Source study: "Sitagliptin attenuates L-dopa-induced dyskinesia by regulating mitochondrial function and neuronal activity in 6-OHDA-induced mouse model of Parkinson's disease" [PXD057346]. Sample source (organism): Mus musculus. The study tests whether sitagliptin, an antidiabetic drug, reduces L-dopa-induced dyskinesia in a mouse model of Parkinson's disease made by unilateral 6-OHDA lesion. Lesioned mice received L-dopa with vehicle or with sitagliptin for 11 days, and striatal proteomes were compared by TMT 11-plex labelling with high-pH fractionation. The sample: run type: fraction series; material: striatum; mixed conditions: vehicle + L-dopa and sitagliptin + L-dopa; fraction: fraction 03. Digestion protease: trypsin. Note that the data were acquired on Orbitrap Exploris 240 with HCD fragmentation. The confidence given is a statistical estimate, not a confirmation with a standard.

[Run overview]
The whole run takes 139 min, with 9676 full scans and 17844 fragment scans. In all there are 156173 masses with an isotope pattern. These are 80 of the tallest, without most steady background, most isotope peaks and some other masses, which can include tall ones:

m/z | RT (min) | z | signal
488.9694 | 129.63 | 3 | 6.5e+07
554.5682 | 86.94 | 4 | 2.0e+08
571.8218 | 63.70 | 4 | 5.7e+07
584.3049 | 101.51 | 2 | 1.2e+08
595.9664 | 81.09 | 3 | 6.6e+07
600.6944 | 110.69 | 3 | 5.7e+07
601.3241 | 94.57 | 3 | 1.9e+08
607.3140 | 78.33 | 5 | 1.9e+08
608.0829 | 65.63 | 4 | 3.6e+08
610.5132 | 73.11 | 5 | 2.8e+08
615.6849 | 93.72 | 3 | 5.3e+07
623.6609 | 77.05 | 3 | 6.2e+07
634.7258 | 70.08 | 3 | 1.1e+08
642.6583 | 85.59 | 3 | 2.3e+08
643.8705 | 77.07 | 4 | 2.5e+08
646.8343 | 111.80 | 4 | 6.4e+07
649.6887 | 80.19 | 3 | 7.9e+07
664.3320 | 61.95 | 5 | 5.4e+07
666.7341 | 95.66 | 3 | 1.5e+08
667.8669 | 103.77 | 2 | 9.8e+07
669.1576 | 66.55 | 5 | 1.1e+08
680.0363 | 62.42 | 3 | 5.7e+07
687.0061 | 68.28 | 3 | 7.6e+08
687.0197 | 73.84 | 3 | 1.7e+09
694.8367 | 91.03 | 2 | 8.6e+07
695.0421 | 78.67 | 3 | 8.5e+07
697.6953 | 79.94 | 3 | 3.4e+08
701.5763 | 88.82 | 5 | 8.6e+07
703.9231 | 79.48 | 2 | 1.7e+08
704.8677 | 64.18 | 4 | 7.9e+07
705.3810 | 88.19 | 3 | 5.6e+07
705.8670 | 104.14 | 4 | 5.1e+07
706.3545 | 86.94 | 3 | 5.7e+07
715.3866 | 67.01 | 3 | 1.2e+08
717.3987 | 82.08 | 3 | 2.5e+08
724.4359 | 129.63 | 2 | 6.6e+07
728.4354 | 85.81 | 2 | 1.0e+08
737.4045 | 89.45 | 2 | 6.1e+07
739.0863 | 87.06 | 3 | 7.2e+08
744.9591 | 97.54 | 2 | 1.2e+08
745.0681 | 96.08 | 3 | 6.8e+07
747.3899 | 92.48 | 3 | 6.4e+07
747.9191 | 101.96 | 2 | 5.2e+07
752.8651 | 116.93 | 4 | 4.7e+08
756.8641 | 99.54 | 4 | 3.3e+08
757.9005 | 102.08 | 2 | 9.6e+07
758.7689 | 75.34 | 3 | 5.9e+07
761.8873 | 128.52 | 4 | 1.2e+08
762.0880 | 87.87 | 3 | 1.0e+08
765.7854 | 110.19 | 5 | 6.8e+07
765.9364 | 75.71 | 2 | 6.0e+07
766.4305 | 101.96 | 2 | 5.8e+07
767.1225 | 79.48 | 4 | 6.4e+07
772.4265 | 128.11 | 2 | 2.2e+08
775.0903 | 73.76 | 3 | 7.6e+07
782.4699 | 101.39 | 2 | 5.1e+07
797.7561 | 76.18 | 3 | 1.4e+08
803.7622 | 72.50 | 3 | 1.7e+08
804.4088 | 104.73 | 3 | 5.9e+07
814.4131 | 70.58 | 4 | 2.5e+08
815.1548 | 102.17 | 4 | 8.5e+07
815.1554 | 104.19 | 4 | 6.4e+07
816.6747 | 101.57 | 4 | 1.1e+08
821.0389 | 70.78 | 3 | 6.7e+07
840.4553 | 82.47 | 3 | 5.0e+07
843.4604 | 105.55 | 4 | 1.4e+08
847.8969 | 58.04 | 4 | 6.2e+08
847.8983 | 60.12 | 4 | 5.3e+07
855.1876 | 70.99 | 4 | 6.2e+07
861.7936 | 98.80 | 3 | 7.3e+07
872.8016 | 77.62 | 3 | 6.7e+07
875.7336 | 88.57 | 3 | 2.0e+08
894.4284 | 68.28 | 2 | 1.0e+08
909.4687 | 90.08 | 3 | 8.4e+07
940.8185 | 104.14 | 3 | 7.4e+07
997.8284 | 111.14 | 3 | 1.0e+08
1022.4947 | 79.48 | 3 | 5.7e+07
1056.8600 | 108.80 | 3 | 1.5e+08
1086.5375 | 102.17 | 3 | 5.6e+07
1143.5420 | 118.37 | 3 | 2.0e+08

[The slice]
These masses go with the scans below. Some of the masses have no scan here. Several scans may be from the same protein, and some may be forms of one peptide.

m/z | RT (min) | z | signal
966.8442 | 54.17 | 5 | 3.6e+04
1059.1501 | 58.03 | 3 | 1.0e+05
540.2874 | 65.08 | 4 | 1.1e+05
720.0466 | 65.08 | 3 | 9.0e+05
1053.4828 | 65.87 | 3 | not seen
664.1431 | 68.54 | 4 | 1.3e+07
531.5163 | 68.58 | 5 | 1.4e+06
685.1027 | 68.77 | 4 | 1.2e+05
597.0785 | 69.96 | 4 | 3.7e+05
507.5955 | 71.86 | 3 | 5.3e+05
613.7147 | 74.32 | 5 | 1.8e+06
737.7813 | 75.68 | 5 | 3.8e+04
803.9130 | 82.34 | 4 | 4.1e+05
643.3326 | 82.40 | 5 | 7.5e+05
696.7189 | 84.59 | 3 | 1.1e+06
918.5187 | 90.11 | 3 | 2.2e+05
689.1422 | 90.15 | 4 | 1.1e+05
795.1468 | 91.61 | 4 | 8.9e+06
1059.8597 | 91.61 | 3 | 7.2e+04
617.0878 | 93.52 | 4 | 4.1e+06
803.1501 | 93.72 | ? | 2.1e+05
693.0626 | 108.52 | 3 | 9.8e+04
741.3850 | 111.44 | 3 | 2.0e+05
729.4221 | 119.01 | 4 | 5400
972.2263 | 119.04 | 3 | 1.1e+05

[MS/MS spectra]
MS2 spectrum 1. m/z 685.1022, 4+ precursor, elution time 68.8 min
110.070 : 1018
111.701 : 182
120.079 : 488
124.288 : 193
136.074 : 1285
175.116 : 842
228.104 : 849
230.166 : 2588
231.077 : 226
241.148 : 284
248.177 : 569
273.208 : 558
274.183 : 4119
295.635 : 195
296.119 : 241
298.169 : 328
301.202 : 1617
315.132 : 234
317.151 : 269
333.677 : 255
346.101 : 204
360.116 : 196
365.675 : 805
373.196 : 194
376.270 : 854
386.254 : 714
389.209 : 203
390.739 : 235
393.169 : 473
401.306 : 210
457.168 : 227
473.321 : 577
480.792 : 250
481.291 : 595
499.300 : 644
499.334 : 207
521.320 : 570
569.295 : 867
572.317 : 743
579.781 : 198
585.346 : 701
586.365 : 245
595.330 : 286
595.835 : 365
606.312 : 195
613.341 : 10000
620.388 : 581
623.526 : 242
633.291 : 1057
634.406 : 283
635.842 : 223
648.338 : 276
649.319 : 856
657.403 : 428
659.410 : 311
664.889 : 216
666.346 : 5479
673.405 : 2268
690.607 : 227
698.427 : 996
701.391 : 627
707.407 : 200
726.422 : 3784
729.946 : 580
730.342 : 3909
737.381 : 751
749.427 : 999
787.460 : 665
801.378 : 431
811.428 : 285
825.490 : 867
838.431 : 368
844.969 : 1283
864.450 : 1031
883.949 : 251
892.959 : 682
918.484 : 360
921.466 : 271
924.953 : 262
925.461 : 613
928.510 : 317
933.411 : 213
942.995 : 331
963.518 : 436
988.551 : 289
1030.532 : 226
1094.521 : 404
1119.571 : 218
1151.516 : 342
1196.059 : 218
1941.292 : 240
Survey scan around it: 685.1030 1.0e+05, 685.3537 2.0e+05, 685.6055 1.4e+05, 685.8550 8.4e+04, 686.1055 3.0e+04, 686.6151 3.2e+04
Candidate peptides:
1. [TMT6plex]-APTNIVYK[TMT6plex]IDDM[Oxidation]TAPPM[Oxidation]DVR, probability 0.99
Protein: Replication protein A 32 kDa subunit (Rpa2, Q62193)
Matched peaks: 136.07 = imm Y | 175.12 = y(1) | 230.17 = intact tag | 273.21 = a(1) | 274.18 = y(2) | 301.20 = b(1) | 317.15 = y(5)²⁺ | 333.68 = y(6)-CH4SO²⁺ | 360.12 = internal PM[Oxidation]D | 365.68 = y(6)²⁺ | 389.21 = y(3) | 457.17 = internal PPM[Oxidation]D | 481.29 = b(3)-H2O | 499.30 = b(3) | 521.32 = internal YK[TMT6plex] | 569.30 = y(5)-CH4SO | 585.35 = a(4) | 586.37 = internal K[TMT6plex]ID | 595.33 = b(4)-H2O | 613.34 = b(4) | 620.39 = internal VYK[TMT6plex] | 633.29 = y(5) | 634.41 = internal YK[TMT6plex]I | 664.89 = b(8)-NH3²⁺ | 666.35 = y(6)-CH4SO | 673.41 = b(8)²⁺ | 698.43 = a(5) | 701.39 = internal K[TMT6plex]IDD | 726.42 = b(5) | 729.95 = b(9)²⁺ | 730.34 = y(6) | 737.38 = y(7)-CH4SO | 749.43 = internal YK[TMT6plex]ID | 787.46 = b(10)²⁺ | 801.38 = y(7) | 825.49 = b(6) | 838.43 = y(8)-CH4SO | 844.97 = b(11)²⁺ | 918.48 = b(12)²⁺ | 988.55 = b(7)

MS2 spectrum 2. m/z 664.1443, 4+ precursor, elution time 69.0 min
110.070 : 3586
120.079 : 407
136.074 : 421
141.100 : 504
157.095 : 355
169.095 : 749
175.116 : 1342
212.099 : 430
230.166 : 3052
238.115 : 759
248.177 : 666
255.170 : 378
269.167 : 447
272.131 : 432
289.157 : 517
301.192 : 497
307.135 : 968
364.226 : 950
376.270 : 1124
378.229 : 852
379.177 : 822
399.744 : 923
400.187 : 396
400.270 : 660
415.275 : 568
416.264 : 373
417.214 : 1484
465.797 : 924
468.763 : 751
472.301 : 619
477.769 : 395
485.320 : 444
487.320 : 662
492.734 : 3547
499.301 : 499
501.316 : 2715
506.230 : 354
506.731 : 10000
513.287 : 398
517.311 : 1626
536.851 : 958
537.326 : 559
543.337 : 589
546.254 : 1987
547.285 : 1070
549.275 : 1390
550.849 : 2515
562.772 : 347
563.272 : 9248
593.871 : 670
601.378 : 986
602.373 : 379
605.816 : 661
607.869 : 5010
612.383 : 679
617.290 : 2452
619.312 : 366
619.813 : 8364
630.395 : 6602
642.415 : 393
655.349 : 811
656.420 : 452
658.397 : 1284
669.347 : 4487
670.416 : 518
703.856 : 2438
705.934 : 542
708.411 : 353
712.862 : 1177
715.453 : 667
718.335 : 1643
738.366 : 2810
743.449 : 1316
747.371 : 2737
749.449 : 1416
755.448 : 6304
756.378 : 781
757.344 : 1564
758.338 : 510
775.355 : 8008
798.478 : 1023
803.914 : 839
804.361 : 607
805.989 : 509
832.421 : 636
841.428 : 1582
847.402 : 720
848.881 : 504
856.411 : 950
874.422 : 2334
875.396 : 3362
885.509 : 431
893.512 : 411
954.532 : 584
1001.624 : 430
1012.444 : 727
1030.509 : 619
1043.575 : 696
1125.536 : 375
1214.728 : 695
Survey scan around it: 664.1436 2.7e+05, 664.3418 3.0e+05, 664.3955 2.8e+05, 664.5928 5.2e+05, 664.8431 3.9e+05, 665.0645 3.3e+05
Candidate peptides:
1. [TMT6plex]-SVTLPASSALSANK[TMT6plex]IPGPQK[TMT6plex], probability 0.99
Protein: Metabotropic glycine receptor (Gpr158, Q8C419)
Matched peaks: 230.17 = intact tag | 301.19 = y(3)²⁺ | 376.27 = y(1) | 378.23 = y(5)²⁺ | 416.26 = b(2) | 499.30 = b(3)-H2O | 517.31 = b(3) | 601.38 = y(3) | 612.38 = b(4)-H2O | 630.40 = b(4) | 658.40 = y(4) | 670.42 = y(8)²⁺ | 705.93 = y(9)²⁺ | 749.45 = y(10)²⁺ | 755.45 = y(5) | 798.48 = b(6) | 805.99 = y(11)²⁺ | 885.51 = b(7) | 893.51 = b(14)²⁺ | 954.53 = b(8)-H2O | 1043.58 = b(9)
Probable second peptide in the scan: [TMT6plex]-STEPC[Carbamidomethyl]AHLLVSSIGVVGTAEQNR [z=4] - 175.12 = y(1) | 289.16 = y(2) | 417.21 = y(3) | 546.25 = y(4) | 547.29 = b(3) | 617.29 = y(5) | 718.34 = y(6) | 775.36 = y(7) | 804.36 = b(5) | 874.42 = y(8) | 875.40 = b(6) | 1030.51 = y(10) | 1125.54 = b(8)

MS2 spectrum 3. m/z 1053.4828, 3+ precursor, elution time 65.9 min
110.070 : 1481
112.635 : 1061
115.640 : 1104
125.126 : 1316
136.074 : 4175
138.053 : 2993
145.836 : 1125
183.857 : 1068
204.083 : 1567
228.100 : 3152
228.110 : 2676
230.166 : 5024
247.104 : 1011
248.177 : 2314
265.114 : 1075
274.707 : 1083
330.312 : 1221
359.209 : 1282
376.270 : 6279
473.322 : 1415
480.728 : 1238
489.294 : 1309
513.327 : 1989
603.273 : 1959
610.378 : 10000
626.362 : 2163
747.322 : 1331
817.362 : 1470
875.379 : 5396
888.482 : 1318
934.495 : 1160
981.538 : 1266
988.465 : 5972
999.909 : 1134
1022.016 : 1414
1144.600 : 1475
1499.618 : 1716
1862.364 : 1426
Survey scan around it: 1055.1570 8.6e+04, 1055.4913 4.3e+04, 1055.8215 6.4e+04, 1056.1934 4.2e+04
Candidate peptides:
1. [TMT6plex]-EEN[Deamidated]GSQLYTTNMC[Carbamidomethyl]AGQYEELPHK[TMT6plex], probability 0.90
Protein: Metabotropic glycine receptor (Gpr158, Q8C419)
Matched peaks: 110.07 = imm H | 136.07 = imm Y | 230.17 = intact tag | 247.10 = internal YT-H2O | 265.11 = internal YT | 359.21 = b(1) | 376.27 = y(1) | 513.33 = y(2) | 603.27 = b(3) | 610.38 = y(3) | 747.32 = b(5) | 875.38 = b(6) | 981.54 = y(6) | 988.47 = b(7) | 1144.60 = y(7)

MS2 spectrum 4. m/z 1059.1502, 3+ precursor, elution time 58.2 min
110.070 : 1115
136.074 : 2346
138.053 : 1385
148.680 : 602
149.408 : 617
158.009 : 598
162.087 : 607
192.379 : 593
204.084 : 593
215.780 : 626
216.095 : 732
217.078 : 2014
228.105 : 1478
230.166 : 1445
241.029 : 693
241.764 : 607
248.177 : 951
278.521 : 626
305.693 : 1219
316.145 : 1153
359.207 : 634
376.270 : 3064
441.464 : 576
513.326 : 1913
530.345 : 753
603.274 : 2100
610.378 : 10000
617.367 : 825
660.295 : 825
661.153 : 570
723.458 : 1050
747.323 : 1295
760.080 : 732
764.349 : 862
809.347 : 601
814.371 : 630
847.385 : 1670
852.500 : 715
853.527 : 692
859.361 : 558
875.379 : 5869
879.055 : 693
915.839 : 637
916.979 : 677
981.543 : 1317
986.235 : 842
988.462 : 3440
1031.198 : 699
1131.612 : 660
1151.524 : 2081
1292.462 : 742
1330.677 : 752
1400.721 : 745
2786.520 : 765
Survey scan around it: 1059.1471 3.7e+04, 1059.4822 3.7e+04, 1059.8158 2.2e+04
Candidate peptides:
1. [TMT6plex]-EEN[Deamidated]GSQLYTTNM[Oxidation]C[Carbamidomethyl]AGQYEELPHK[TMT6plex] at M+1, probability 0.90
Protein: Metabotropic glycine receptor (Gpr158, Q8C419)
Matched peaks: 110.07 = imm H | 136.07 = imm Y | 216.10 = internal SQ | 230.17 = intact tag | 305.69 = y(3)²⁺ | 359.21 = b(1) | 376.27 = y(1) | 513.33 = y(2) | 603.27 = b(3) | 610.38 = y(3) | 660.30 = b(4) | 723.46 = y(4) | 747.32 = b(5) | 847.39 = a(6) | 852.50 = y(5) | 875.38 = b(6) | 981.54 = y(6) | 988.46 = b(7) | 1151.52 = b(8) | 1400.72 = y(10)

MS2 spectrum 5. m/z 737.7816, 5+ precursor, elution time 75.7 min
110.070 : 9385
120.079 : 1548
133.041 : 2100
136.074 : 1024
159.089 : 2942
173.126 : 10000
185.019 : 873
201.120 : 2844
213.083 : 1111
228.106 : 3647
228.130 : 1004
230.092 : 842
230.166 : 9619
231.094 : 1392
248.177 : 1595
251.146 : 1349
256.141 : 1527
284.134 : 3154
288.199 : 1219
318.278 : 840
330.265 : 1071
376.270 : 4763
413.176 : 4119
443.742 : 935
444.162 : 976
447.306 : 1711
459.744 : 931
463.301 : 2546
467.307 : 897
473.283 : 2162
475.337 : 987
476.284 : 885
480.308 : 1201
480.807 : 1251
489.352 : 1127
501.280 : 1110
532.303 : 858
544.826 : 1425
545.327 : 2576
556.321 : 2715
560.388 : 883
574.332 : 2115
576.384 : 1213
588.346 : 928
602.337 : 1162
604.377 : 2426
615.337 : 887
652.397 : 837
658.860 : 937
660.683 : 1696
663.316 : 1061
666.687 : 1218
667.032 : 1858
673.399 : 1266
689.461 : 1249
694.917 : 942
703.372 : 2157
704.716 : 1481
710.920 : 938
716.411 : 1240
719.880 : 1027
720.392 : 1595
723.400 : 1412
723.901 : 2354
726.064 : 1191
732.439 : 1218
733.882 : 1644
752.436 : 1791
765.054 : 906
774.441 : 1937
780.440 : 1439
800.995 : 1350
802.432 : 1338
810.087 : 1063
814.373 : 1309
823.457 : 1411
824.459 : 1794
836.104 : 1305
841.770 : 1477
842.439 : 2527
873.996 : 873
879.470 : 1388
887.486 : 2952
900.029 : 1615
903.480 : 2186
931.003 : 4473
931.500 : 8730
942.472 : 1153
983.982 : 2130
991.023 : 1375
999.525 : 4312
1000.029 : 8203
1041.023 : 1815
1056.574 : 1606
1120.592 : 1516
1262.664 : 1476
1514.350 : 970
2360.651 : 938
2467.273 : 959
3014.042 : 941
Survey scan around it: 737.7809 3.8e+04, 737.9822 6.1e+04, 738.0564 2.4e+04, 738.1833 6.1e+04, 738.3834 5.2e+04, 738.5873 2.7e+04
Candidate peptides:
1. SIDK[TMT6plex]TEVC[Carbamidomethyl]PWEIHSQSLLEDENRLISK[TMT6plex], probability 0.99
Protein: Metabotropic glycine receptor (Gpr158, Q8C419)
Matched peaks: 110.07 = imm H | 133.04 = imm C(cam) | 159.09 = imm W | 173.13 = a(2) | 201.12 = b(2) | 230.17 = intact tag | 376.27 = y(1) | 413.18 = internal PWE | 444.16 = internal C[Carbamidomethyl]PW | 463.30 = y(2) | 480.31 = y(6)²⁺ | 480.81 = y(6)²⁺ M+1 | 544.83 = y(7)²⁺ | 556.32 = internal DK[TMT6plex]T-H2O | 574.33 = internal DK[TMT6plex]T | 576.38 = y(3) | 588.35 = internal K[TMT6plex]TE | 602.34 = y(8)²⁺ | 663.32 = internal PWEIH | 666.69 = y(15)³⁺ | 673.40 = b(4) | 689.46 = y(4) | 703.37 = internal DK[TMT6plex]TE | 723.40 = y(10)²⁺ | 723.90 = y(10)²⁺ M+1 | 774.44 = b(5) | 823.46 = y(12)²⁺ | 841.77 = y(19)³⁺ | 887.49 = y(13)²⁺ | 903.48 = b(6) | 931.00 = y(14)²⁺ | 931.50 = y(14)²⁺ M+1 | 991.02 = y(15)-NH3²⁺ | 999.53 = y(15)²⁺ | 1000.03 = y(15)²⁺ M+1 | 1120.59 = y(17)²⁺

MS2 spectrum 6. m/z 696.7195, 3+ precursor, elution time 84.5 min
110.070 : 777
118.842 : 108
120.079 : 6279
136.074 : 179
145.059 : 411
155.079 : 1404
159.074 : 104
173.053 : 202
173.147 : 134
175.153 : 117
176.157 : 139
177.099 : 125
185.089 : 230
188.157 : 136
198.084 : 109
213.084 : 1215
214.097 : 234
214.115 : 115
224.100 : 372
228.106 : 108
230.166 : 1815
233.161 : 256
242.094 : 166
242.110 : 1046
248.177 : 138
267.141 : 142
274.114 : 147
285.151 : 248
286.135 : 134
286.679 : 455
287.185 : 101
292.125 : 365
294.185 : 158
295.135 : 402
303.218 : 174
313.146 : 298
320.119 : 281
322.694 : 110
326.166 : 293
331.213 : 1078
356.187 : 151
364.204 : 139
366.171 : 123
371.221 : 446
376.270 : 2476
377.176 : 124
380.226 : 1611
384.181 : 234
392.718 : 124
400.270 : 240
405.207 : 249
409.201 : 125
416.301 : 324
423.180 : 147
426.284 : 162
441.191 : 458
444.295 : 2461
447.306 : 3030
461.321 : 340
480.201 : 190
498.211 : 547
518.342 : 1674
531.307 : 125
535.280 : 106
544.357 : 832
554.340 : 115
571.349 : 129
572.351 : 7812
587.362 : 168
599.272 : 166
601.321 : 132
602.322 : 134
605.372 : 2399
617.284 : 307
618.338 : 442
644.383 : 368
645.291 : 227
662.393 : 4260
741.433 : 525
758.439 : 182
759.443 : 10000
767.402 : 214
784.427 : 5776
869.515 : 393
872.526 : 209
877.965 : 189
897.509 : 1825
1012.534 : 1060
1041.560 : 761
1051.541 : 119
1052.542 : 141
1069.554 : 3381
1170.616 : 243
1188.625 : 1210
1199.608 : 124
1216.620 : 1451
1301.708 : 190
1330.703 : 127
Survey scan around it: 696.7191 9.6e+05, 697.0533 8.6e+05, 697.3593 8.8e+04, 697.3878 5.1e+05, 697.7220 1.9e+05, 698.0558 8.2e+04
Candidate peptides:
1. [TMT6plex]-TIQPDLNGFIPGSAAK[TMT6plex] at M+1, probability 0.90
Matched peaks: 120.08 = imm F | 145.06 = internal GS | 155.08 = internal PG | 159.07 = internal SA | 185.09 = internal PD-CO | 213.08 = internal PD | 224.10 = internal PGS-H2O | 230.17 = intact tag | 242.11 = internal PGS | 285.15 = internal LNG | 294.19 = y(4)-H2O²⁺ | 303.22 = a(1) | 313.15 = internal PGSA | 322.69 = y(5)-H2O²⁺ | 326.17 = internal PDL | 331.21 = b(1) | 371.22 = y(6)-H2O²⁺ | 376.27 = y(1) | 380.23 = y(6)²⁺ | 384.18 = internal PGSAA | 416.30 = a(2) | 426.28 = b(2)-H2O | 444.30 = b(2) | 447.31 = y(2) | 518.34 = y(3) | 544.36 = a(3) | 554.34 = b(3)-H2O | 572.35 = b(3) | 587.36 = y(4)-H2O | 605.37 = y(4) | 644.38 = y(5)-H2O | 662.39 = y(5) | 741.43 = y(6)-H2O | 759.44 = y(6) | 767.40 = b(5)-NH3 | 784.43 = b(5) | 869.52 = a(6) | 872.53 = y(7) | 897.51 = b(6) | 1051.54 = b(8)-NH3 | 1052.54 = b(8)-NH3 M+1

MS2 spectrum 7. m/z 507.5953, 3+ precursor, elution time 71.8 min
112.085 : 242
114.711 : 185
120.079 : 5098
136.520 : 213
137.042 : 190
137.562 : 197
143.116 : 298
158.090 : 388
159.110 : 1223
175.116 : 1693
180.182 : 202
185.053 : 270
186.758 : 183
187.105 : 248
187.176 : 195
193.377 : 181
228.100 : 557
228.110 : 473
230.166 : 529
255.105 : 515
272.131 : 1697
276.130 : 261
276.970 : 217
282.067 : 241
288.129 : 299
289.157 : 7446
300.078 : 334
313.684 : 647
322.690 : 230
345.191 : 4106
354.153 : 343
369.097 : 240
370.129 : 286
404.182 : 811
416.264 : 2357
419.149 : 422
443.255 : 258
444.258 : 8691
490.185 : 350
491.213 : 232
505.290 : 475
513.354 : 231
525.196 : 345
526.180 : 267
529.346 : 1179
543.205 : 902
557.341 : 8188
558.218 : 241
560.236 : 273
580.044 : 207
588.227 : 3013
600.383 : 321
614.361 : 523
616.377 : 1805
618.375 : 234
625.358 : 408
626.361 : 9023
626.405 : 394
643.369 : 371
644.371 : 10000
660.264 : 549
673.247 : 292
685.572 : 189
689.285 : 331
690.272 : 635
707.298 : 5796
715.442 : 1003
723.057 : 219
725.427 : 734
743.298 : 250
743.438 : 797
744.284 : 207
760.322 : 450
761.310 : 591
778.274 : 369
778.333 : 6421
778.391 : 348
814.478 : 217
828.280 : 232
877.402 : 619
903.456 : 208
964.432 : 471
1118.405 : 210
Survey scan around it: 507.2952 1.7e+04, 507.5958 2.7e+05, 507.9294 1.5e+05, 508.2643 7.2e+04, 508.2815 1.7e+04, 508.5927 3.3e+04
Candidate peptides:
1. [TMT6plex]-DVLSVAFS[Dehydrated]SDNR, probability 0.85
Protein: Small ribosomal subunit protein RACK1 (Rack1, P68040)
Matched peaks: 112.09 = imm R-NH3 | 120.08 = imm F | 158.09 = y(1)-NH3 | 159.11 = internal SV-CO | 175.12 = y(1) | 187.11 = internal SV | 230.17 = intact tag | 272.13 = y(2)-NH3 | 288.13 = internal AFS[Dehydrated] | 289.16 = y(2) | 345.19 = b(1) | 354.15 = y(6)²⁺ | 404.18 = y(3) | 416.26 = a(2) | 419.15 = internal FS[Dehydrated]SD | 444.26 = b(2) | 491.21 = y(4) | 529.35 = a(3) | 543.21 = y(5)-NH3 | 557.34 = b(3) | 560.24 = y(5) | 616.38 = a(4) | 626.36 = b(4)-H2O | 644.37 = b(4) | 689.29 = y(6)-H2O | 690.27 = y(6)-NH3 | 707.30 = y(6) | 715.44 = a(5) | 725.43 = b(5)-H2O | 743.44 = b(5) | 760.32 = y(7)-H2O | 761.31 = y(7)-NH3 | 778.33 = y(7) | 814.48 = b(6) | 877.40 = y(8) | 964.43 = y(9)

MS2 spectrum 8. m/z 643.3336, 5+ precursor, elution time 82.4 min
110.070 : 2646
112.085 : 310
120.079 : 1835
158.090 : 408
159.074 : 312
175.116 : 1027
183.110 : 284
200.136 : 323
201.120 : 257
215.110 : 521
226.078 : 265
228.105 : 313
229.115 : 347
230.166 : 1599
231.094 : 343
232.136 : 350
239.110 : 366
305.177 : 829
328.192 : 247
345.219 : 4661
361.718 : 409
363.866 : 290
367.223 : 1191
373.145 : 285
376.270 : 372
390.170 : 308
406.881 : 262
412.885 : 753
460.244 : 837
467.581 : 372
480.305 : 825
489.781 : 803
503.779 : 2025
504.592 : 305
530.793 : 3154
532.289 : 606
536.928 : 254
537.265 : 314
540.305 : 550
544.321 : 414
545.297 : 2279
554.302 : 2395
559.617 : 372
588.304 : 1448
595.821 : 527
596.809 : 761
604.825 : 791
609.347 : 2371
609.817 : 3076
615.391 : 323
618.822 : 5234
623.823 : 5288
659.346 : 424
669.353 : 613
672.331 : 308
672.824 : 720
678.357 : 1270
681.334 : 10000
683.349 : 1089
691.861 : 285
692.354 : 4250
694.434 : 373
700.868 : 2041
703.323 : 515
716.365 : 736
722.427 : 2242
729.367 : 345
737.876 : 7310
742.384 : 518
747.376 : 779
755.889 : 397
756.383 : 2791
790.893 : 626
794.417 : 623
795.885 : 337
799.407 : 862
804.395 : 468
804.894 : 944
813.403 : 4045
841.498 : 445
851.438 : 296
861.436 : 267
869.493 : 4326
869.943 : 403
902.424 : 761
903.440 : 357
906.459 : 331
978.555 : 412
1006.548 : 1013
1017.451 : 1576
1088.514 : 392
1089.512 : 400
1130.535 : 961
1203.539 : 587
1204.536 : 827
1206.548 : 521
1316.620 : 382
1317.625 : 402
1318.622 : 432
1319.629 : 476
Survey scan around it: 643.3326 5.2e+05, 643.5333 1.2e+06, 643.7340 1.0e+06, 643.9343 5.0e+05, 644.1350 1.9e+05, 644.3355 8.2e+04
Candidate peptides:
1. [TMT6plex]-HLEIFHTEFQNLLDADK[TMT6plex]NEDLGR, probability 0.99
Protein: Cullin-1 (Cul1, Q9WTX6)
Matched peaks: 110.07 = imm H | 112.09 = imm R-NH3 | 120.08 = imm F | 158.09 = y(1)-NH3 | 175.12 = y(1) | 201.12 = internal LD-CO | 215.11 = y(2)-NH3 | 229.12 = internal LD | 230.17 = intact tag | 231.09 = internal TE | 232.14 = y(2) | 239.11 = internal HT | 305.18 = b(3)²⁺ | 328.19 = y(3)-NH3 | 345.22 = y(3) | 361.72 = b(4)²⁺ | 367.22 = b(1) | 390.17 = internal FQN | 412.89 = b(8)³⁺ | 460.24 = y(4) | 480.31 = b(2) | 503.78 = b(6)²⁺ | 504.59 = b(10)³⁺ | 530.79 = y(7)²⁺ | 544.32 = internal ADK[TMT6plex] | 545.30 = b(7)-H2O²⁺ | 554.30 = b(7)²⁺ | 588.30 = y(8)²⁺ | 609.35 = b(3) | 609.82 = b(8)-H2O²⁺ | 618.82 = b(8)²⁺ | 623.82 = y(9)²⁺ | 659.35 = internal DADK[TMT6plex] | 672.33 = y(10)-H2O²⁺ | 672.82 = y(10)-NH3²⁺ | 681.33 = y(10)²⁺ | 683.35 = b(9)-H2O²⁺ | 692.35 = b(9)²⁺ | 694.43 = a(4) | 703.32 = y(6) | 716.37 = internal DK[TMT6plex]NE | 722.43 = b(4) | 729.37 = y(11)-NH3²⁺ | 737.88 = y(11)²⁺ | 747.38 = b(10)-H2O²⁺ | 756.38 = b(10)²⁺ | 794.42 = y(12)²⁺ | 804.40 = b(11)-H2O²⁺ | 804.89 = b(11)-NH3²⁺ | 813.40 = b(11)²⁺ | 841.50 = a(5) | 851.44 = y(13)²⁺ | 861.44 = b(12)-NH3²⁺ | 869.49 = b(5) | 869.94 = b(12)²⁺ | 906.46 = y(14)-H2O²⁺ | 978.56 = a(6) | 1006.55 = b(6)

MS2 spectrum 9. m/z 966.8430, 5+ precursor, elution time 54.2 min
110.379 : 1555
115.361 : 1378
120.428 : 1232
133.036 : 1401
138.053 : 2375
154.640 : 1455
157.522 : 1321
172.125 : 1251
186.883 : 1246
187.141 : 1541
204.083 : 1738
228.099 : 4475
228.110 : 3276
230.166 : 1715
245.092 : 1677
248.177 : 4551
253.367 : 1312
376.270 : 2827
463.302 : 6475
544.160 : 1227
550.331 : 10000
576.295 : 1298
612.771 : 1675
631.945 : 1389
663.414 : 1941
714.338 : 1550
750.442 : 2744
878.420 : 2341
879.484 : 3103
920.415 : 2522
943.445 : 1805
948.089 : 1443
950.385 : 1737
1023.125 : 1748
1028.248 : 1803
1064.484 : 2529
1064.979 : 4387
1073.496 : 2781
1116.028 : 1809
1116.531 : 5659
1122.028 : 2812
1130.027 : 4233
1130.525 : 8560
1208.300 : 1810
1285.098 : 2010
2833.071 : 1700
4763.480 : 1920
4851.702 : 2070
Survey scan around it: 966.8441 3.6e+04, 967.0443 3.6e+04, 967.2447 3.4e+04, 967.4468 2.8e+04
Candidate peptides:
1. [TMT6plex]-SHSTYDHVRDQTVESSSLPM[Oxidation]ESQEEEATENSTLESLSSK[TMT6plex] at M+1, probability 0.65
2. [TMT6plex]-SHSTYDHVRDQTVESSSLPM[Oxidation]ESQEEEATEN[Deamidated]STLESLSSK[TMT6plex], probability 0.15
The extra dalton could be deamidation or an isotope peak.
Protein: Metabotropic glycine receptor (Gpr158, Q8C419)
Matched peaks, assuming the first: 230.17 = intact tag | 376.27 = y(1) | 463.30 = y(2) | 550.33 = y(3) | 663.41 = y(4) | 714.34 = b(10)²⁺ | 750.44 = y(5) | 878.42 = b(13)²⁺ | 879.48 = y(6) | 920.42 = b(6) | 1064.48 = b(17)-H2O²⁺ | 1064.98 = b(17)-NH3²⁺ | 1073.50 = b(17)²⁺ | 1130.03 = b(18)²⁺ | 1130.53 = b(18)²⁺ M+1

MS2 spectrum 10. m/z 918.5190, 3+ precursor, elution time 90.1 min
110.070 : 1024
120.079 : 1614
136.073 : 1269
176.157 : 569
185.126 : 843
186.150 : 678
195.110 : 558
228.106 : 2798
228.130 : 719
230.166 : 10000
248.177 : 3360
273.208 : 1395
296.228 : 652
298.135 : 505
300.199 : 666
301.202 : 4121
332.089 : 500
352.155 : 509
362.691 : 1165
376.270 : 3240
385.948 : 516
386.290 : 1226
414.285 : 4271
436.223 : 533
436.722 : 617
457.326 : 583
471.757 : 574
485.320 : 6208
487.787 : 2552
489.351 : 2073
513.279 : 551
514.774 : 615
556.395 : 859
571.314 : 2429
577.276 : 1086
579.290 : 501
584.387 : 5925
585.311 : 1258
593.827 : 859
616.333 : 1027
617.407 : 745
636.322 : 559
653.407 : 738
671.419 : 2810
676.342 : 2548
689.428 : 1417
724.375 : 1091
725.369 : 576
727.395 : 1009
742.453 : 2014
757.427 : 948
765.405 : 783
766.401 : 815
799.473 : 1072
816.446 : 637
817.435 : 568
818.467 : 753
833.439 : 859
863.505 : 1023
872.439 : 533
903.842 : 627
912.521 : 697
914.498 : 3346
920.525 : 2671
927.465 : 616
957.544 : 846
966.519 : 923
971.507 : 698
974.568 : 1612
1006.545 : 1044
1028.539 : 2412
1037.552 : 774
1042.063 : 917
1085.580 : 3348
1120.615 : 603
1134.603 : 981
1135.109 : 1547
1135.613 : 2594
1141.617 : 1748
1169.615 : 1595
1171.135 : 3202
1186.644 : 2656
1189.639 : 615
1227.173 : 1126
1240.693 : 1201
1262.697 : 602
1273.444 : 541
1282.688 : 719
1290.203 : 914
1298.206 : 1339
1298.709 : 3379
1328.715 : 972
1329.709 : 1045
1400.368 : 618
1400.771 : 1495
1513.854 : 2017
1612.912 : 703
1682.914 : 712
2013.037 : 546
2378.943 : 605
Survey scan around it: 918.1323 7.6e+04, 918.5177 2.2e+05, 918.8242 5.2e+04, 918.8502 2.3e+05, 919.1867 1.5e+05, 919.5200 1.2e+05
Candidate peptides:
1. [TMT6plex]-ALAVSAGDNLVLTLPDREAELK[TMT6plex], probability 0.99
Protein: Dyslexia-associated protein KIAA0319 homolog (Kiaa0319, Q5SZV5)
Matched peaks: 185.13 = internal LA | 228.13 = internal NL | 230.17 = intact tag | 273.21 = a(1) | 301.20 = b(1) | 376.27 = y(1) | 386.29 = a(2) | 414.29 = b(2) | 457.33 = a(3) | 485.32 = b(3) | 487.79 = y(6)²⁺ | 489.35 = y(2) | 556.40 = a(4) | 584.39 = b(4) | 585.31 = y(8)-NH3²⁺ | 593.83 = y(8)²⁺ | 653.41 = b(5)-H2O | 671.42 = b(5) | 689.43 = y(4) | 742.45 = b(6) | 757.43 = y(11)²⁺ | 799.47 = b(7) | 818.47 = y(5) | 863.51 = y(13)²⁺ | 912.52 = precursor-H2O³⁺ | 914.50 = b(8) | 920.53 = y(14)²⁺ | 957.54 = y(6)-NH3 | 974.57 = y(6) | 1006.55 = y(16)²⁺ | 1028.54 = b(9) | 1042.06 = y(17)²⁺ | 1085.58 = y(18)²⁺ | 1135.11 = y(19)²⁺ | 1135.61 = y(19)²⁺ M+1 | 1141.62 = b(10) | 1169.62 = y(8)-NH3 | 1186.64 = y(8) | 1189.64 = b(21)²⁺ | 1227.17 = y(21)²⁺ | 1240.69 = b(11) | 1282.69 = y(9)-NH3 | 1400.77 = y(10) | 1513.85 = y(11) | 1612.91 = y(12)

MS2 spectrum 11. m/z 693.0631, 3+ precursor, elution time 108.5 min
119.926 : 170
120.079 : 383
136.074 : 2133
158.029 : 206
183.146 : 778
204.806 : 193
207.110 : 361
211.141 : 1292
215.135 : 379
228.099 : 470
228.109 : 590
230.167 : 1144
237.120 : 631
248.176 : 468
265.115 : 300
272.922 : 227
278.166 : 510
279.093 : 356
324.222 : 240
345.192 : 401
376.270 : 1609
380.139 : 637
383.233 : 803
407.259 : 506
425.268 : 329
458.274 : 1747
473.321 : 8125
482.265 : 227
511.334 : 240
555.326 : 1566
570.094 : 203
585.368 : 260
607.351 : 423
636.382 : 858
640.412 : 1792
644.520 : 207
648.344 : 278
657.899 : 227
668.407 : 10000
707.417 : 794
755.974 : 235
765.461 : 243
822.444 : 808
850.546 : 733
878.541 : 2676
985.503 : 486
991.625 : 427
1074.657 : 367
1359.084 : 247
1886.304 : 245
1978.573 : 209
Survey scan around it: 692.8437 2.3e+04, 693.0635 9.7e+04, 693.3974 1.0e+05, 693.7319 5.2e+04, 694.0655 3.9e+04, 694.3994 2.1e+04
Candidate peptides:
1. [TMT6plex]-DLPIPLITYDAYPK[TMT6plex], probability 0.99
Protein: N-chimaerin (Chn1, Q91V57)
Matched peaks: 136.07 = imm Y | 183.15 = internal LP-CO | 211.14 = internal LP | 215.14 = internal IT | 230.17 = intact tag | 237.12 = internal TY-CO | 265.12 = internal TY | 279.09 = internal YD | 324.22 = internal LPI | 345.19 = b(1) | 376.27 = y(1) | 380.14 = internal TYD | 425.27 = internal PLIT | 458.27 = b(2) | 473.32 = y(2) | 555.33 = b(3) | 636.38 = y(3) | 640.41 = a(4) | 648.34 = y(9)-NH3²⁺ | 668.41 = b(4) | 707.42 = y(4) | 765.46 = b(5) | 822.44 = y(5) | 850.55 = a(6) | 878.54 = b(6) | 985.50 = y(6) | 991.63 = b(7) | 1074.66 = b(8)-H2O

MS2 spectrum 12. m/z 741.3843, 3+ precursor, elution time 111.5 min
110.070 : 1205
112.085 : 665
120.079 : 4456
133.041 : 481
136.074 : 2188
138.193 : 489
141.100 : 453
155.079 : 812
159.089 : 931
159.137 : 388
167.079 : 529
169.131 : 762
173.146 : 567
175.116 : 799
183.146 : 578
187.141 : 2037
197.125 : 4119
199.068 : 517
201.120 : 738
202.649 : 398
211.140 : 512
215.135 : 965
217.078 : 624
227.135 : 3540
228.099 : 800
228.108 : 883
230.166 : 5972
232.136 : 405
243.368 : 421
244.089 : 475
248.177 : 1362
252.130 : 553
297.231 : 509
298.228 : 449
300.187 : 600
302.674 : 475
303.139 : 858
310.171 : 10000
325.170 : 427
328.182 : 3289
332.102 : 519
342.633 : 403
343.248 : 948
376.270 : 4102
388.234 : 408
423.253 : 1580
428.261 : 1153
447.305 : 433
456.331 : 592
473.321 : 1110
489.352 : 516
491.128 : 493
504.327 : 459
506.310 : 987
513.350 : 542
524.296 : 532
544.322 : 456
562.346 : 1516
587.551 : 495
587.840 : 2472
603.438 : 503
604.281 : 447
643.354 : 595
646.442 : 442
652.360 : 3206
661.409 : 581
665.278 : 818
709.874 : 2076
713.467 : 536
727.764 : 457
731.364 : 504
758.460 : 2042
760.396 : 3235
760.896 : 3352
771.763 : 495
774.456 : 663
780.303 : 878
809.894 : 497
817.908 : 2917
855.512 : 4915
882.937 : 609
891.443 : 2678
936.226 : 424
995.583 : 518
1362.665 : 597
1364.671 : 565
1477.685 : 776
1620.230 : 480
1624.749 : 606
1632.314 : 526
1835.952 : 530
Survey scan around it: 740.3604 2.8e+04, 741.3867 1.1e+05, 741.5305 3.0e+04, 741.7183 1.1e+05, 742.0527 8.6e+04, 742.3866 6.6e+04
Candidate peptides:
1. [Acetyl]-ALTLFDTDEYRPPVWK[TMT6plex], probability 0.99
Protein: N-chimaerin (Chn1, Q91V57)
Matched peaks: 112.09 = imm R-NH3 | 120.08 = imm F | 136.07 = imm Y | 159.09 = imm W | 169.13 = internal PV-CO | 187.14 = internal LT-CO | 197.13 = internal PV | 199.07 = internal DT-H2O | 215.14 = internal LT | 217.08 = internal DT | 227.14 = b(2) | 230.17 = intact tag | 300.19 = a(3) | 310.17 = b(3)-H2O | 328.18 = b(3) | 332.10 = internal DTD | 376.27 = y(1) | 423.25 = b(4)-H2O | 428.26 = y(5)²⁺ | 506.31 = y(6)²⁺ | 562.35 = y(2) | 587.84 = y(7)²⁺ | 643.35 = y(8)-H2O²⁺ | 652.36 = y(8)²⁺ | 661.41 = y(3) | 709.87 = y(9)²⁺ | 758.46 = y(4) | 760.40 = y(10)²⁺ | 760.90 = y(10)²⁺ M+1 | 817.91 = y(11)²⁺ | 855.51 = y(5) | 891.44 = y(12)²⁺

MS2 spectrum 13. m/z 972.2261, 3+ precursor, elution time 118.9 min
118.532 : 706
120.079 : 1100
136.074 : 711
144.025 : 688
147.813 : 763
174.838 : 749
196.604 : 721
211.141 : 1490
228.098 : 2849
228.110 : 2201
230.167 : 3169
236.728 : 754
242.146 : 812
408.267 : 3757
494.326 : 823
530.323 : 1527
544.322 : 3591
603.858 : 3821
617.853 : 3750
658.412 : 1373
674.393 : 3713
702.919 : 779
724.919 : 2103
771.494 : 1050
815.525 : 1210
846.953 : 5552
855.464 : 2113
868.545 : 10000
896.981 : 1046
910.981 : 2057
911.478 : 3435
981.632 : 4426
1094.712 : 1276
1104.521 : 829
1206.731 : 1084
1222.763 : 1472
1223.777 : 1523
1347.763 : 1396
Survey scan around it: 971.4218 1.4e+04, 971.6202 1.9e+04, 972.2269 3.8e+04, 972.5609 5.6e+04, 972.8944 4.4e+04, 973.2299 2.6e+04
Candidate peptides:
1. [TMT6plex]-LK[TMT6plex]DQGSFLTEDQILPLLLGISR, probability 0.99
Protein: Serine/threonine-protein kinase 16 (Stk16, O88697)
Matched peaks: 120.08 = imm F | 211.14 = internal LP | 230.17 = intact tag | 242.15 = internal QI | 408.27 = b(3)²⁺ | 494.33 = internal PLLLG | 544.32 = b(6)²⁺ | 617.85 = b(7)²⁺ | 658.41 = y(6) | 674.39 = b(8)²⁺ | 724.92 = b(9)²⁺ | 771.49 = y(7) | 815.53 = b(3) | 846.95 = b(11)²⁺ | 868.55 = y(8) | 910.98 = b(12)²⁺ | 911.48 = b(12)²⁺ M+1 | 981.63 = y(9) | 1094.71 = y(10) | 1222.76 = y(11) | 1223.78 = y(11) M+1 | 1347.76 = b(8)

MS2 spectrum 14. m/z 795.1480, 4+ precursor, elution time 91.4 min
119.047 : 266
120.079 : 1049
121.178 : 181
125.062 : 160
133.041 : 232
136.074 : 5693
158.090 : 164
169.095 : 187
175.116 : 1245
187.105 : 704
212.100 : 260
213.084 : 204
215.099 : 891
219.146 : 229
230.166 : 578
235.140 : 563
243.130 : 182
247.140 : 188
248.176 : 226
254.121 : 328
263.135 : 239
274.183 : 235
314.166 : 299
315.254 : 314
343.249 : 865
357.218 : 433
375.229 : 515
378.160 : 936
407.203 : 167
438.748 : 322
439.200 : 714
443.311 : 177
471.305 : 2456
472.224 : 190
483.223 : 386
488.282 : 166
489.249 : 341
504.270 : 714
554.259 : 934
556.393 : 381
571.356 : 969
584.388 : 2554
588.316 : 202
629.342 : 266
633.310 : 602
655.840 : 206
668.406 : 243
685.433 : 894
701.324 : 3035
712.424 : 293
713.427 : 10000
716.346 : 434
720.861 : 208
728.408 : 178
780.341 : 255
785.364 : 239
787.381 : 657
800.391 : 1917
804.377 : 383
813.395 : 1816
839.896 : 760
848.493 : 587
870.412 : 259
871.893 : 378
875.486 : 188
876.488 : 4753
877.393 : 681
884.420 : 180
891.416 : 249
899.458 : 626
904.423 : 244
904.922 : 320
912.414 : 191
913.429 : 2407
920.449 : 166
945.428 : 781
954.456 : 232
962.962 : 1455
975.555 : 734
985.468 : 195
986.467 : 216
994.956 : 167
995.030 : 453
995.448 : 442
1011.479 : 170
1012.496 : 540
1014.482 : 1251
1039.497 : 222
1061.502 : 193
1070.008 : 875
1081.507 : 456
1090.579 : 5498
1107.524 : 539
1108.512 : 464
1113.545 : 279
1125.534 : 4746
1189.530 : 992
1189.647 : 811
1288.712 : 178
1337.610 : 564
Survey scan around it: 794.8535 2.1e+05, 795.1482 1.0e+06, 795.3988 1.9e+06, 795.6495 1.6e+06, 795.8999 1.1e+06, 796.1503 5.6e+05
Candidate peptides:
1. [TMT6plex]-LQLEYVDVVFANRPDPNTPM[Oxidation]EETVR, probability 0.99
Protein: Voltage-gated potassium channel subunit beta-2 (Kcnab2, P62482)
Matched peaks: 120.08 = imm F | 136.07 = imm Y | 158.09 = y(1)-NH3 | 175.12 = y(1) | 187.11 = internal VD-CO | 212.10 = internal PN | 213.08 = internal PD | 215.10 = internal VD | 219.15 = internal VF-CO | 230.17 = intact tag | 235.14 = internal YV-CO | 243.13 = internal LE | 247.14 = internal VF | 263.14 = internal YV | 274.18 = y(2) | 314.17 = internal VDV | 315.25 = a(1) | 343.25 = b(1) | 357.22 = y(3)-H2O | 375.23 = y(3) | 378.16 = internal YVD | 407.20 = y(7)-CH4SO²⁺ | 439.20 = y(7)²⁺ | 443.31 = a(2) | 471.31 = b(2) | 483.22 = internal NRPD | 489.25 = internal FANR | 504.27 = y(4) | 556.39 = a(3) | 584.39 = b(3) | 633.31 = y(5) | 685.43 = a(4) | 713.43 = b(4) | 716.35 = y(6)-CH4SO | 780.34 = y(6) | 813.40 = y(7)-CH4SO | 839.90 = y(15)-CH4SO²⁺ | 848.49 = a(5) | 871.89 = y(15)²⁺ | 876.49 = b(5) | 877.39 = y(7) | 913.43 = y(16)-CH4SO²⁺ | 945.43 = y(16)²⁺ | 962.96 = y(17)-CH4SO²⁺ | 975.56 = b(6) | 994.96 = y(17)²⁺ | 1090.58 = b(7) | 1125.53 = y(10)-CH4SO | 1189.53 = y(10) | 1189.65 = b(8) | 1288.71 = b(9) | 1337.61 = y(12)-CH4SO

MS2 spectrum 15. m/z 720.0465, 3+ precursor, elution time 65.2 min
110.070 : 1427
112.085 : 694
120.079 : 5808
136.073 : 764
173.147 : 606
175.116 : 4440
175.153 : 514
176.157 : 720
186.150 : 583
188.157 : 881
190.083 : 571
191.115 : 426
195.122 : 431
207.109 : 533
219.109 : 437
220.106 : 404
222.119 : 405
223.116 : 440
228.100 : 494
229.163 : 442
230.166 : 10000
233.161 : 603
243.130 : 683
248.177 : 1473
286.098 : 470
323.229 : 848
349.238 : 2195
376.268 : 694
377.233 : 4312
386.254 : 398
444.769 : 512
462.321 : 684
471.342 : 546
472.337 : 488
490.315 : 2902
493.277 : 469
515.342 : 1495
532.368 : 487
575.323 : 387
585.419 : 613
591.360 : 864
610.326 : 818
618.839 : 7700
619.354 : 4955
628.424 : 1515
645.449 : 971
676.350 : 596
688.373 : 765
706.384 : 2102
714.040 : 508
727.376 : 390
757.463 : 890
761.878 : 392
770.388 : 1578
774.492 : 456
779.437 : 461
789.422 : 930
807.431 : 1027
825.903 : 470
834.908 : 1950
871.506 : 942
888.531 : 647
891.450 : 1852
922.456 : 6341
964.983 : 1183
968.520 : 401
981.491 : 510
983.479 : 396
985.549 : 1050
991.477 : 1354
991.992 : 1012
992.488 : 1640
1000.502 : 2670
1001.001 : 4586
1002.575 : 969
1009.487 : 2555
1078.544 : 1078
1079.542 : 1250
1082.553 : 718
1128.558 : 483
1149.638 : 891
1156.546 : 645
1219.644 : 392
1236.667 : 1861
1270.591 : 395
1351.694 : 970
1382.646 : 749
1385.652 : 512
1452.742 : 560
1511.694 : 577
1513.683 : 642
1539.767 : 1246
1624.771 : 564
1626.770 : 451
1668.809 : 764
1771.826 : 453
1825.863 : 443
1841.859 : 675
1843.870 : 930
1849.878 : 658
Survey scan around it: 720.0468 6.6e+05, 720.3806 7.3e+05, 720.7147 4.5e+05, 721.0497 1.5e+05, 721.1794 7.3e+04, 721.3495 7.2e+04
Candidate peptides:
1. [TMT6plex]-FLESTDSFNNELK[TMT6plex]R, probability 0.99
Protein: SWI/SNF-related matrix-associated actin-dependent regulator of chromatin subfamily E member 1 (Smarce1, O54941)
Matched peaks: 112.09 = imm R-NH3 | 120.08 = imm F | 175.12 = y(1) | 230.17 = intact tag | 243.13 = internal LE | 323.23 = y(3)²⁺ | 349.24 = a(1) | 377.23 = b(1) | 444.77 = y(5)²⁺ | 462.32 = a(2) | 471.34 = internal LK[TMT6plex] | 490.32 = b(2) | 493.28 = y(6)-NH3²⁺ | 515.34 = y(2)-NH3 | 532.37 = y(2) | 575.32 = y(7)²⁺ | 591.36 = a(3) | 610.33 = y(8)-NH3²⁺ | 618.84 = y(8)²⁺ | 619.35 = b(3) | 628.42 = y(3)-NH3 | 645.45 = y(3) | 676.35 = y(9)²⁺ | 688.37 = b(4)-H2O | 706.38 = b(4) | 714.04 = precursor-H2O³⁺ | 757.46 = y(4)-NH3 | 761.88 = y(11)-NH3²⁺ | 770.39 = y(11)²⁺ | 774.49 = y(4) | 779.44 = a(5) | 789.42 = b(5)-H2O | 807.43 = b(5) | 825.90 = y(12)-H2O²⁺ | 834.91 = y(12)²⁺ | 871.51 = y(5)-NH3 | 888.53 = y(5) | 891.45 = y(13)²⁺ | 922.46 = b(6) | 981.49 = a(7) | 985.55 = y(6)-NH3 | 991.48 = b(7)-H2O | 992.49 = b(7)-H2O M+1 | 1002.58 = y(6) | 1009.49 = b(7) | 1128.56 = a(8) | 1149.64 = y(7) | 1156.55 = b(8) | 1219.64 = y(8)-NH3 | 1236.67 = y(8) | 1270.59 = b(9) | 1351.69 = y(9) | 1452.74 = y(10) | 1513.68 = b(11) | 1539.77 = y(11) | 1626.77 = b(12) | 1668.81 = y(12)

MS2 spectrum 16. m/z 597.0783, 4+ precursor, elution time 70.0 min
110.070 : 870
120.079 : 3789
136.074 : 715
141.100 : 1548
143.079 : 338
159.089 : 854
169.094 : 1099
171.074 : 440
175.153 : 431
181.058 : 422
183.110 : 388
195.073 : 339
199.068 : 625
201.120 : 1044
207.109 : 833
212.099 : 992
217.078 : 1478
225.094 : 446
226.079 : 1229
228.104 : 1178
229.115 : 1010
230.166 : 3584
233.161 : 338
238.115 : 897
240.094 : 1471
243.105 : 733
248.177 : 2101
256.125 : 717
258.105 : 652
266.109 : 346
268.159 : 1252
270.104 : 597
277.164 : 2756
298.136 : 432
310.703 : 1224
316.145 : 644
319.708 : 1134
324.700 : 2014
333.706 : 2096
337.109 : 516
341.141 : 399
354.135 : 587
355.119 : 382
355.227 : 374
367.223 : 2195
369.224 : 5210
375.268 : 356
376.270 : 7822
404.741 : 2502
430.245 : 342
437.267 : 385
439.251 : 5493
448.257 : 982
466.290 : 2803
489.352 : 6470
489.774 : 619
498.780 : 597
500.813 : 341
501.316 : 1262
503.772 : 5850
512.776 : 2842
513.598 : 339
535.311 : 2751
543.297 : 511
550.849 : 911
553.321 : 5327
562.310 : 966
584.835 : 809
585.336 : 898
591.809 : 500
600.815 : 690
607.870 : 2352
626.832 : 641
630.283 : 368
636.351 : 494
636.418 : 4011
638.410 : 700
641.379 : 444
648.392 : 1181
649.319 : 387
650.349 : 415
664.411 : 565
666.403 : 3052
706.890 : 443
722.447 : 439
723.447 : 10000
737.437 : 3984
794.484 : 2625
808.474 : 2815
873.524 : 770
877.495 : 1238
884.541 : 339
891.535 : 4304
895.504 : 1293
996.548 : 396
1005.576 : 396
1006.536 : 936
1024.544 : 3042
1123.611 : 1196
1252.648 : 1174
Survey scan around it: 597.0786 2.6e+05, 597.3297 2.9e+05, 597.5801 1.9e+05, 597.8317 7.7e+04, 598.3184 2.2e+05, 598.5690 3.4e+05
Candidate peptides:
1. [TMT6plex]-HVSIAASEVEQNPASFLK[TMT6plex], probability 0.99
Protein: Metabotropic glycine receptor (Gpr158, Q8C419)
Matched peaks: 110.07 = imm H | 120.08 = imm F | 141.10 = internal PA-CO | 143.08 = internal AA | 169.09 = internal PA | 183.11 = internal SI-H2O | 199.07 = internal SE-H2O | 201.12 = internal SI | 212.10 = internal NP | 217.08 = internal SE | 229.12 = internal EV | 230.17 = intact tag | 238.12 = internal PAS-H2O | 240.09 = internal EQ-H2O | 243.11 = internal QN | 256.13 = internal PAS | 258.11 = internal EQ | 268.16 = b(3)-H2O²⁺ | 277.16 = b(3)²⁺ | 298.14 = internal SEV-H2O | 316.15 = internal SEV | 324.70 = b(4)-H2O²⁺ | 333.71 = b(4)²⁺ | 367.22 = b(1) | 369.22 = b(5)²⁺ | 376.27 = y(1) | 404.74 = b(6)²⁺ | 437.27 = y(6)-H2O²⁺ | 439.25 = b(7)-H2O²⁺ | 448.26 = b(7)²⁺ | 466.29 = b(2) | 489.35 = y(2) | 503.77 = b(8)-H2O²⁺ | 512.78 = b(8)²⁺ | 535.31 = b(3)-H2O | 553.32 = b(3) | 562.31 = b(9)²⁺ | 626.83 = b(10)²⁺ | 636.42 = y(3) | 638.41 = a(4) | 648.39 = b(4)-H2O | 666.40 = b(4) | 723.45 = y(4) | 737.44 = b(5) | 794.48 = y(5) | 808.47 = b(6) | 873.52 = y(6)-H2O | 877.50 = b(7)-H2O | 891.54 = y(6) | 895.50 = b(7) | 996.55 = a(8) | 1005.58 = y(7) | 1006.54 = b(8)-H2O | 1024.54 = b(8) | 1123.61 = b(9) | 1252.65 = b(10)

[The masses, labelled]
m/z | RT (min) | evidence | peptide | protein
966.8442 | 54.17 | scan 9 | [TMT6plex]-SHSTYDHVRDQTVESSSLPM[Oxidation]ESQEEEATENSTLESLSSK[TMT6plex] at M+1 (uncertain) | Gpr158
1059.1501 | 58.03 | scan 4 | [TMT6plex]-EEN[Deamidated]GSQLYTTNM[Oxidation]C[Carbamidomethyl]AGQYEELPHK[TMT6plex] at M+1 | Gpr158
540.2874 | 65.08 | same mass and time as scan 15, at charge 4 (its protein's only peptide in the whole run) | [TMT6plex]-FLESTDSFNNELK[TMT6plex]R | Smarce1 (rests on one peptide)
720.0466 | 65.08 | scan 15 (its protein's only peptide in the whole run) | [TMT6plex]-FLESTDSFNNELK[TMT6plex]R | Smarce1 (rests on one peptide)
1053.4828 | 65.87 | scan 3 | [TMT6plex]-EEN[Deamidated]GSQLYTTNMC[Carbamidomethyl]AGQYEELPHK[TMT6plex] | Gpr158
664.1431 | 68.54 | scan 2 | [TMT6plex]-SVTLPASSALSANK[TMT6plex]IPGPQK[TMT6plex] | Gpr158
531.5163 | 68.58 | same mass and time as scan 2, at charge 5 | [TMT6plex]-SVTLPASSALSANK[TMT6plex]IPGPQK[TMT6plex] | Gpr158
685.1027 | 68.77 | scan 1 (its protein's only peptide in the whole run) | [TMT6plex]-APTNIVYK[TMT6plex]IDDM[Oxidation]TAPPM[Oxidation]DVR | Rpa2 (rests on one peptide)
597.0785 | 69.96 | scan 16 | [TMT6plex]-HVSIAASEVEQNPASFLK[TMT6plex] | Gpr158
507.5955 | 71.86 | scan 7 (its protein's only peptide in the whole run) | [TMT6plex]-DVLSVAFS[Dehydrated]SDNR | Rack1 (rests on one peptide)
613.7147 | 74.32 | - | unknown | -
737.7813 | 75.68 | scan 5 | SIDK[TMT6plex]TEVC[Carbamidomethyl]PWEIHSQSLLEDENRLISK[TMT6plex] | Gpr158
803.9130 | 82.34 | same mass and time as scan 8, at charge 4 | [TMT6plex]-HLEIFHTEFQNLLDADK[TMT6plex]NEDLGR | Cul1
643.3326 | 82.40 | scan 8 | [TMT6plex]-HLEIFHTEFQNLLDADK[TMT6plex]NEDLGR | Cul1
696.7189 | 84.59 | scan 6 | [TMT6plex]-TIQPDLNGFIPGSAAK[TMT6plex] at M+1 | -
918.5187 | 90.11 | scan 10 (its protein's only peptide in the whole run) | [TMT6plex]-ALAVSAGDNLVLTLPDREAELK[TMT6plex] | Kiaa0319 (rests on one peptide)
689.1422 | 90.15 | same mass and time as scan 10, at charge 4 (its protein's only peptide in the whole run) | [TMT6plex]-ALAVSAGDNLVLTLPDREAELK[TMT6plex] | Kiaa0319 (rests on one peptide)
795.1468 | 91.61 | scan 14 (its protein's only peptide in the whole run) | [TMT6plex]-LQLEYVDVVFANRPDPNTPM[Oxidation]EETVR | Kcnab2 (rests on one peptide)
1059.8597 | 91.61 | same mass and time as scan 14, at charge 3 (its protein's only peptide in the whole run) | [TMT6plex]-LQLEYVDVVFANRPDPNTPM[Oxidation]EETVR | Kcnab2 (rests on one peptide)
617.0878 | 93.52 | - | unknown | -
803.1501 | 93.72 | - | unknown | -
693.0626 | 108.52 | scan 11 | [TMT6plex]-DLPIPLITYDAYPK[TMT6plex] | Chn1
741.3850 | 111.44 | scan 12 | [Acetyl]-ALTLFDTDEYRPPVWK[TMT6plex] | Chn1
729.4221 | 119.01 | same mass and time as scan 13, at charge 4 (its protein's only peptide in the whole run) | [TMT6plex]-LK[TMT6plex]DQGSFLTEDQILPLLLGISR | Stk16 (rests on one peptide)
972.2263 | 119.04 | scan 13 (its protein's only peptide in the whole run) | [TMT6plex]-LK[TMT6plex]DQGSFLTEDQILPLLLGISR | Stk16 (rests on one peptide)

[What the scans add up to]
- Scans 2, 3, 4, 5, 9 and 16: 5 peptides of Metabotropic glycine receptor (Gpr158, Q8C419). These scans cover residues 817-855, 1022-1039, 1059-1085, 1095-1117 and 1181-1200 of its 1200 residues.
- Scans 11 and 12: 2 peptides of N-chimaerin (Chn1, Q91V57). These scans cover residues 2-17 and 349-362 of its 459 residues.